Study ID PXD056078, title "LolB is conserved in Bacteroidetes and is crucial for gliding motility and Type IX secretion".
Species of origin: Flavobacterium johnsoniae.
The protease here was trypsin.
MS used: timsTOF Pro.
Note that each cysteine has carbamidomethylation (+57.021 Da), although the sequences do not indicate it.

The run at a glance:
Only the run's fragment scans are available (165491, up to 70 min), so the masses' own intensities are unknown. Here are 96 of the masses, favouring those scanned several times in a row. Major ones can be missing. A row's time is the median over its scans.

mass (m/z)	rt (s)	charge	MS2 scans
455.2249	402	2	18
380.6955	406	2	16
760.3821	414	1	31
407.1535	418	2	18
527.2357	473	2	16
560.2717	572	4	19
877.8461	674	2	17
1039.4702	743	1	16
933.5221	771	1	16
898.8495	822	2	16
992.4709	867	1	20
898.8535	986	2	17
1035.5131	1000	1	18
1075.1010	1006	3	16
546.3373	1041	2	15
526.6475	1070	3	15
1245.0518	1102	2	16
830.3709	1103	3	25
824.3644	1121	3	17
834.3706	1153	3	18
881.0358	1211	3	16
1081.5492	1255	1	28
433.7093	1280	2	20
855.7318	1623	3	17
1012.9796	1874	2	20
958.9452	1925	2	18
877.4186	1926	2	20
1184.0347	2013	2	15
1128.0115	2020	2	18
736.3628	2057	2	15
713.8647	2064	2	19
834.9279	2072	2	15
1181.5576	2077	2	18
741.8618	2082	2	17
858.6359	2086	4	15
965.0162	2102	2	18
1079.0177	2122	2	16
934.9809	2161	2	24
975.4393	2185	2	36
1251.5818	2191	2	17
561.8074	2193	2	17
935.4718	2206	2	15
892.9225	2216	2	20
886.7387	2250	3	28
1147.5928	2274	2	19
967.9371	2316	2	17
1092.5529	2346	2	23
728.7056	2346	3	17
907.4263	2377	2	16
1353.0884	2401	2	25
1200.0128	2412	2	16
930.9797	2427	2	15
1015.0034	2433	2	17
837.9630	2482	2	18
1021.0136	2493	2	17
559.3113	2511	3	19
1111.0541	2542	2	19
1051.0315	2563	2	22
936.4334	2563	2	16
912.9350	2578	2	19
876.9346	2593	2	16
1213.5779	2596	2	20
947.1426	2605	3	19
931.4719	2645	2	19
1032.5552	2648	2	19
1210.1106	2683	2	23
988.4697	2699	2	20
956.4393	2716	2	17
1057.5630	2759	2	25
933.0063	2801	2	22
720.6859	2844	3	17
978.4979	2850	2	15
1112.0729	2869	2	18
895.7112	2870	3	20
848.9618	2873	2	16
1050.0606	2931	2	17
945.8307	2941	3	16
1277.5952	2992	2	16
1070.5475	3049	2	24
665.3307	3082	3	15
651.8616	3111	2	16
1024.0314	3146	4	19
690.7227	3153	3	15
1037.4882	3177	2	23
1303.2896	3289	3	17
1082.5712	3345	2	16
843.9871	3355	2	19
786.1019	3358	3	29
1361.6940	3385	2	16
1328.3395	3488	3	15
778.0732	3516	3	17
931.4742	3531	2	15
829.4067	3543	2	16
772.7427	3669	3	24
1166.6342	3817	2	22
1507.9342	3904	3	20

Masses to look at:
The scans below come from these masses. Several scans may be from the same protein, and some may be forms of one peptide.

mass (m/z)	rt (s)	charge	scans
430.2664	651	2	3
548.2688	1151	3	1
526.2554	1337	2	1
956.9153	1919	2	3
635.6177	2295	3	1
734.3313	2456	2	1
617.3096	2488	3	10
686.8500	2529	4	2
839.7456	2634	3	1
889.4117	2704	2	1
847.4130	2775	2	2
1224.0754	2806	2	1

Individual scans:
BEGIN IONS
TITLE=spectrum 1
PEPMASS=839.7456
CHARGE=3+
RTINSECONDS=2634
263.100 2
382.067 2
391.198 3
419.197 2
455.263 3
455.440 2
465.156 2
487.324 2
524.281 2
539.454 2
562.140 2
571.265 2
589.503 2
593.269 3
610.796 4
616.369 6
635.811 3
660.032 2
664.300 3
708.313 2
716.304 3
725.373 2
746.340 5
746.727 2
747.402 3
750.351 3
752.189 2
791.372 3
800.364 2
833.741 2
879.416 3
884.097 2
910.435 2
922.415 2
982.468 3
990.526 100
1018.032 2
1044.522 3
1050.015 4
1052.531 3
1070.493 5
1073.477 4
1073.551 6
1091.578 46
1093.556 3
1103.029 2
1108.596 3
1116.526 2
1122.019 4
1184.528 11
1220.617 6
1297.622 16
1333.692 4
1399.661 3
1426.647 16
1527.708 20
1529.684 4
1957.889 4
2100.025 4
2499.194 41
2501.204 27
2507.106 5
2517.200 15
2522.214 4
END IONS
Putative peptide: FDGVPHESISDLETPNYENILK
Certainty: 90%
Assignments: {"487.324": "y4", "616.369": "y5", "990.526": "y8", "1091.578": "y9", "1220.617": "y10", "1333.692": "y11", "1050.015": "y18^2+", "263.100": "b2", "419.197": "b4", "982.468": "b9", "1184.528": "b11", "1297.622": "b12", "1426.647": "b13", "1527.708": "b14", "1073.551": "y9-H2O", "391.198": "a4", "833.741": "p-H2O^3+"}

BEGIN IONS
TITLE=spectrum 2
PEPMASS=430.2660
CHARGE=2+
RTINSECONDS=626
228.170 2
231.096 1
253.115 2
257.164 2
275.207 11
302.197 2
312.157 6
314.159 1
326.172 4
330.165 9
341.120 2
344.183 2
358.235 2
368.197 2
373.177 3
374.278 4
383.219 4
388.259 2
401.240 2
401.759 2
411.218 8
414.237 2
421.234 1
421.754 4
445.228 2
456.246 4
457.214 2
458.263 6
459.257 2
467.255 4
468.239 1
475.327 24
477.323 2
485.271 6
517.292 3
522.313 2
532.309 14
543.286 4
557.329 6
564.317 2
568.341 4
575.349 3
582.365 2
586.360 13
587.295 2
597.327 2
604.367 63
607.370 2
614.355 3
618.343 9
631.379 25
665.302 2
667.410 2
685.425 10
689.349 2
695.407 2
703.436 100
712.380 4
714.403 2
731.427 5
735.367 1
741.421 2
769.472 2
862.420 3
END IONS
Putative peptide: GVVETVKK
Certainty: 99%
Assignments: {"275.207": "y2", "374.278": "y3", "475.327": "y4", "604.367": "y5", "703.436": "y6", "401.759": "y7^2+", "586.360": "y5-H2O", "685.425": "y6-H2O", "468.239": "b5-H2O", "695.407": "b7-H2O", "228.170": "a3", "421.754": "p-NH3^2+", "231.096": "internal ET", "312.157": "internal VET-H2O", "330.165": "internal VET", "458.263": "internal ETVK"}

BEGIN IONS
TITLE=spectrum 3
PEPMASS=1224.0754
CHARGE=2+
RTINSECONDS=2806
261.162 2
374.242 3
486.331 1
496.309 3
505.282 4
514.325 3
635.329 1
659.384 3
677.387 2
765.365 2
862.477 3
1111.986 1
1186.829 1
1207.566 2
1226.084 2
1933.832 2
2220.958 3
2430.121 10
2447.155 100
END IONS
Putative peptide: IITSVYGQSFDENLDMEMINK
Certainty: 90%
Assignments: {"374.242": "y3", "505.282": "y4", "765.365": "y6", "1933.832": "y16", "2220.958": "y19", "514.325": "b5", "677.387": "b6", "862.477": "b8", "496.309": "b5-H2O", "659.384": "b6-H2O", "486.331": "a5", "2447.155": "p"}

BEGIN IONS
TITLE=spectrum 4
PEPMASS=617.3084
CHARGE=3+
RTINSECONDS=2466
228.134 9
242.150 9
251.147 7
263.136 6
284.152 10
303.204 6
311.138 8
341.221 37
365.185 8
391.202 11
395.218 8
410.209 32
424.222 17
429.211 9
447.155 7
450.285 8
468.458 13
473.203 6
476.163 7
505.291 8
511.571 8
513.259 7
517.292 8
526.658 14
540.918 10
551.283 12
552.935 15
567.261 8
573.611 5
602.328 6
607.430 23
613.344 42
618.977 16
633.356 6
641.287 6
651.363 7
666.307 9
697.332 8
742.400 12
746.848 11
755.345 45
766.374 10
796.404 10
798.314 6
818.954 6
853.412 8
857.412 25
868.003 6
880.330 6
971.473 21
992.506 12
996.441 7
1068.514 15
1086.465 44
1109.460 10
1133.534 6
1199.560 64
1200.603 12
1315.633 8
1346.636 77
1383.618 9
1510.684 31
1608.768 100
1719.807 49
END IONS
Putative peptide: IQVYFIDNDEYFKR
Certainty: 99%
Assignments: {"450.285": "y3", "613.344": "y4", "742.400": "y5", "857.412": "y6", "429.211": "y6^2+", "971.473": "y7", "1086.465": "y8", "1199.560": "y9", "1346.636": "y10", "755.345": "y11^2+", "1608.768": "y12", "242.150": "b2", "341.221": "b3", "651.363": "b5", "746.848": "y11-NH3^2+", "1719.807": "y13-NH3", "1383.618": "b11-NH3", "228.134": "internal QV", "311.138": "internal YF", "410.209": "internal VYF", "424.222": "internal YFI"}

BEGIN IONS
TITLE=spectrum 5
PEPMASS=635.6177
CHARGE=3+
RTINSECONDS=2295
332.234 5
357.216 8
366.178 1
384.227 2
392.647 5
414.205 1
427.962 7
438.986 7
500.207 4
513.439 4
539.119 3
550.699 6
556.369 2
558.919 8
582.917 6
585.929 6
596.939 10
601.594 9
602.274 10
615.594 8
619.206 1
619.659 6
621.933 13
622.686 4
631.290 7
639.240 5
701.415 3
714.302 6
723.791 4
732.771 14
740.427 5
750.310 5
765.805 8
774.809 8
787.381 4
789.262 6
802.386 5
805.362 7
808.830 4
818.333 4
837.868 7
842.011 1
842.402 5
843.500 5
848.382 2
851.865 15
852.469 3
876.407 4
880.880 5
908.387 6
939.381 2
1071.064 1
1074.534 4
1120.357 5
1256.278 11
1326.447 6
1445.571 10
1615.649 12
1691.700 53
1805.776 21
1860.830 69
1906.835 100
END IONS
Putative peptide: unknown

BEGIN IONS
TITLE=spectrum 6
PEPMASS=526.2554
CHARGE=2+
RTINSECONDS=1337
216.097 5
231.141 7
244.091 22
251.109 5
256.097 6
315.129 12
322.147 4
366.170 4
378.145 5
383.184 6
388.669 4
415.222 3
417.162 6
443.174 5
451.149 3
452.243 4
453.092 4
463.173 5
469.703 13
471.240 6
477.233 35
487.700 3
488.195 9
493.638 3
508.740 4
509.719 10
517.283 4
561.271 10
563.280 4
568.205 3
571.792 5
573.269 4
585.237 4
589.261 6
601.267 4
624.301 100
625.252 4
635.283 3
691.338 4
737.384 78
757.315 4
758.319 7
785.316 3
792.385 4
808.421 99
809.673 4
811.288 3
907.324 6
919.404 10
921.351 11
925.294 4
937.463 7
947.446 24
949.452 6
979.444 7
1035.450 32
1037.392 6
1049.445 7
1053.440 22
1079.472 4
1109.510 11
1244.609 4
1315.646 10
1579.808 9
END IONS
Putative peptide: NEALFNDTK
Certainty: 99%
Assignments: {"477.233": "y4", "624.301": "y5", "737.384": "y6", "808.421": "y7", "937.463": "y8", "244.091": "b2", "315.129": "b3", "216.097": "a2"}

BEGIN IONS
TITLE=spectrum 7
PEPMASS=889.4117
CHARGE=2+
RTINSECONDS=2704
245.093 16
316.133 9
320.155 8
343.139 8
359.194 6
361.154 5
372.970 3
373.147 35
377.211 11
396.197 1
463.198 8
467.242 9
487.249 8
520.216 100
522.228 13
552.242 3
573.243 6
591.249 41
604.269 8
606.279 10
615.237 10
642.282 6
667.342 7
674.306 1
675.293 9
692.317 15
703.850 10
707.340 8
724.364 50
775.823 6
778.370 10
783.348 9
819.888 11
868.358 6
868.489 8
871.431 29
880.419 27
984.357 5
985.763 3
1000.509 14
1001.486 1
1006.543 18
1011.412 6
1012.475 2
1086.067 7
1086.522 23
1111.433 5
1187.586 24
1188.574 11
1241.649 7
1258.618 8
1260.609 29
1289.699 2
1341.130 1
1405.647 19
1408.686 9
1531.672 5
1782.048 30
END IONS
Putative peptide: unknown

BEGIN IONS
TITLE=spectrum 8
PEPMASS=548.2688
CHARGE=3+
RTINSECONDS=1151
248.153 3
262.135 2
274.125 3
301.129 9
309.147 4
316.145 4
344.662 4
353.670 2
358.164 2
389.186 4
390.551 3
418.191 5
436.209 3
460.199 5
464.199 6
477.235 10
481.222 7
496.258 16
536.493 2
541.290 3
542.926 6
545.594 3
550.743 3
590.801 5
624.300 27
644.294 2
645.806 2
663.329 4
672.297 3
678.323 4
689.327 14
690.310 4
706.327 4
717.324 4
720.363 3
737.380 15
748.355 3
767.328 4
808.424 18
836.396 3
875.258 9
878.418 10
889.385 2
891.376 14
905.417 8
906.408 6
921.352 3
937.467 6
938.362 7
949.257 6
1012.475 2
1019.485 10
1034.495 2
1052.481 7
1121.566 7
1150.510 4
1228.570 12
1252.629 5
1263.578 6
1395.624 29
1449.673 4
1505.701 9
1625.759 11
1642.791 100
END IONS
Compared with scan 6, the neutral mass is about 591.29 Da heavier. Shared peaks include that scan's y4, y5, y6, y7 and y8. Moved by the same mass: that scan's b3 to 906.408 (b7 here).
Putative peptide: HYYKNEALFNDTK
Certainty: 99%
Assignments: {"477.235": "y4", "624.300": "y5", "737.380": "y6", "808.424": "y7", "937.467": "y8", "1505.701": "y12", "301.129": "b2", "464.199": "b3", "706.327": "b5", "353.670": "b5^2+", "418.191": "b6^2+", "906.408": "b7", "1019.485": "b8", "1395.624": "b11", "460.199": "y4-NH3", "720.363": "y6-NH3", "1034.495": "y9-NH3", "663.329": "y11-NH3^2+", "344.662": "b5-H2O^2+", "889.385": "b7-NH3", "1263.578": "b10-NH3", "689.327": "b11-H2O^2+", "878.418": "a7", "1642.791": "p"}

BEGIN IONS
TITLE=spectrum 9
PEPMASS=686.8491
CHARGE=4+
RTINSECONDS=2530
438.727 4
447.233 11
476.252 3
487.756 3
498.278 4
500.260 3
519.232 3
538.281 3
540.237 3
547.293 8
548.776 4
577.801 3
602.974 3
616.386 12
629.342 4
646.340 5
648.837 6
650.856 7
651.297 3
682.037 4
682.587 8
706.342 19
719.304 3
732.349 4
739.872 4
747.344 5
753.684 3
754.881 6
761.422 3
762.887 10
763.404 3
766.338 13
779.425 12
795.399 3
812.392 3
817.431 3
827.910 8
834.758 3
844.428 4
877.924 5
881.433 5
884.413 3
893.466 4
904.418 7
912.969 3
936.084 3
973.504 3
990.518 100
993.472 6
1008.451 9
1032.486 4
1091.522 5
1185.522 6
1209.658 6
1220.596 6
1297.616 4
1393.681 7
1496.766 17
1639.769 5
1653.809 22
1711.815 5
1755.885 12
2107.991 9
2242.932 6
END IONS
Relative to scan 1, this peptide measures about 227.15 Da heavier. Recurring here: scan 1's y8 and y10. Moved by the same mass: that scan's b4 to 646.340 (b6 here), b13 to 1653.809 (b15 here).
Putative peptide: VKFDGVPHESISDLETPNYENILK
Certainty: 90%
Assignments: {"779.425": "y6", "893.466": "y7", "447.233": "y7^2+", "990.518": "y8", "1220.596": "y10", "547.293": "b5", "646.340": "b6", "548.776": "b10^2+", "648.837": "b12^2+", "706.342": "b13^2+", "762.887": "b14^2+", "1653.809": "b15", "877.924": "b16^2+", "761.422": "y6-H2O", "438.727": "y7-NH3^2+", "973.504": "y8-NH3", "1393.681": "b13-H2O", "682.587": "p-NH3^4+"}

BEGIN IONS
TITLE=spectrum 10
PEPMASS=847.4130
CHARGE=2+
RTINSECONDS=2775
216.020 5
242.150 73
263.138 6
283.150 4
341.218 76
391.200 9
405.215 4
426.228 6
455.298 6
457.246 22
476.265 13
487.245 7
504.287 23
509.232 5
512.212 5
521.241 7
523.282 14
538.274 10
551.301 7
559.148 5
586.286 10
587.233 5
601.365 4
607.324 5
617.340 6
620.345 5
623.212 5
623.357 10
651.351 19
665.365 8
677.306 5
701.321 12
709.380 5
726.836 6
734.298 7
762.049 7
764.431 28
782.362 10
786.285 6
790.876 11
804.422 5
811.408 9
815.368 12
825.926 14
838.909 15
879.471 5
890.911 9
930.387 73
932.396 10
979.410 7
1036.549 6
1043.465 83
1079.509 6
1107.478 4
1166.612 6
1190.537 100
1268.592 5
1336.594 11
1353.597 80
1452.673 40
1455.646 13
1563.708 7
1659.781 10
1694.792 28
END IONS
Compared with scan 4, the neutral mass is about 156.09 Da lighter. Recurring here: scan 4's b2, b3 and b5. Moved by the same mass: that scan's y4 to 457.246 (y3 here), y6 to 701.321 (y5 here), y7 to 815.368 (y6 here), y8 to 930.387 (y7 here), y9 to 1043.465 (y8 here).
Putative peptide: IQVYFIDNDEYFK
Certainty: 99%
Assignments: {"457.246": "y3", "586.286": "y4", "701.321": "y5", "815.368": "y6", "930.387": "y7", "1043.465": "y8", "1190.537": "y9", "1353.597": "y10", "677.306": "y10^2+", "1452.673": "y11", "726.836": "y11^2+", "790.876": "y12^2+", "242.150": "b2", "341.218": "b3", "504.287": "b4", "651.351": "b5", "764.431": "b6", "879.471": "b7", "1336.594": "y10-NH3", "1563.708": "y12-NH3", "782.362": "y12-NH3^2+", "623.357": "a5", "838.909": "p-NH3^2+", "263.138": "internal VY", "391.200": "internal QVY"}

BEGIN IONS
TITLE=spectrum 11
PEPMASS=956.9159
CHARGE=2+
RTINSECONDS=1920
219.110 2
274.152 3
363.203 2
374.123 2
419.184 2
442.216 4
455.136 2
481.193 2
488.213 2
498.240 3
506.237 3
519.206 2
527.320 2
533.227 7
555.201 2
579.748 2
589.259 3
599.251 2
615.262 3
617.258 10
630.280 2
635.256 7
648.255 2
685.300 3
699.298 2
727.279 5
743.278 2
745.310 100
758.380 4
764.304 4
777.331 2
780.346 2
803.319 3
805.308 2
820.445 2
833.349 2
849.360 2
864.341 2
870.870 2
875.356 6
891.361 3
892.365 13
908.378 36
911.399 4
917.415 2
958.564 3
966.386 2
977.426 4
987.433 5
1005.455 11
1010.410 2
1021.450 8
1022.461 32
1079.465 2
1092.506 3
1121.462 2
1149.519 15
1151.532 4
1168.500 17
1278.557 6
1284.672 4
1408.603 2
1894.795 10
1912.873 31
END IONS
Putative peptide: ATFADEEGALYPDNDER
Certainty: 99%
Assignments: {"419.184": "y3", "533.227": "y4", "648.255": "y5", "745.310": "y6", "908.378": "y7", "1021.450": "y8", "1092.506": "y9", "1149.519": "y10", "1278.557": "y11", "870.870": "y15^2+", "635.256": "b6", "764.304": "b7", "892.365": "b9", "1005.455": "b10", "1168.500": "b11", "891.361": "y7-NH3", "488.213": "b5-H2O", "617.258": "b6-H2O", "803.319": "b8-H2O", "987.433": "b10-H2O", "219.110": "internal FA"}

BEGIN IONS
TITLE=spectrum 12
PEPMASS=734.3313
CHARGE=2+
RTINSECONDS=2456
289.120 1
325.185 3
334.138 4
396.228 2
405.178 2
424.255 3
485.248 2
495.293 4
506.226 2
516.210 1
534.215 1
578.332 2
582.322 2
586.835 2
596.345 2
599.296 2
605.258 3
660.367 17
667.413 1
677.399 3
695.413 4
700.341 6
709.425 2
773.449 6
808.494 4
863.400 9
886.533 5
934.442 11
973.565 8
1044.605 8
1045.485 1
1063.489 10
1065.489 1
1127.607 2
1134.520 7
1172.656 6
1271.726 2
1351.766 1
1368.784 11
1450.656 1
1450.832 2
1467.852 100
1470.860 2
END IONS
Putative peptide: DAFAEAYTNFYR
Certainty: 99%
Assignments: {"485.248": "y3", "599.296": "y4", "700.341": "y5", "863.400": "y6", "934.442": "y7", "1063.489": "y8", "1134.520": "y9", "334.138": "b3", "405.178": "b4", "534.215": "b5", "605.258": "b6", "1045.485": "y8-H2O", "516.210": "b5-H2O", "506.226": "a5"}
Likely interfering peptide: VPVQASLIPSISTR [z=2] - b4 424.255, b5 495.293, b6 582.322, y6 660.367, b7 695.413, y7 773.449, b8 808.494, y8 886.533, y9 973.565, y10 1044.605, y11 1172.656, y12 1271.726, y13 1368.784

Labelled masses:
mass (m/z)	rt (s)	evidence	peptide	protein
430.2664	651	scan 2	GVVETVKK	starch synthase (A0A1M5R6K8)
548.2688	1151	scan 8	HYYKNEALFNDTK	starch synthase (A0A1M5R6K8)
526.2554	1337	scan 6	NEALFNDTK	starch synthase (A0A1M5R6K8)
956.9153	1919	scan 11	ATFADEEGALYPDNDER	starch synthase (A0A1M5R6K8)
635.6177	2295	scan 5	unknown	-
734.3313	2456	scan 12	DAFAEAYTNFYR	starch synthase (A0A1M5R6K8)
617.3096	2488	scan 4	IQVYFIDNDEYFKR	starch synthase (A0A1M5R6K8)
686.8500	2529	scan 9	VKFDGVPHESISDLETPNYENILK	starch synthase (A0A1M5R6K8)
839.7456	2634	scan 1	FDGVPHESISDLETPNYENILK	starch synthase (A0A1M5R6K8)
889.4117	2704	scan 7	unknown	-
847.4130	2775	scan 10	IQVYFIDNDEYFK	starch synthase (A0A1M5R6K8)
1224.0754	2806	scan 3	IITSVYGQSFDENLDMEMINK	starch synthase (A0A1M5R6K8)

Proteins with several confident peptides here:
- Scans 1, 2, 3, 4, 6, 8, 9, 10, 11 and 12: 10 peptides of starch synthase (SAMN05444388_10816, A0A1M5R6K8). These scans cover residues 89-102, 104-120, 127-134, 158-215 and 253-264 of its 268 residues.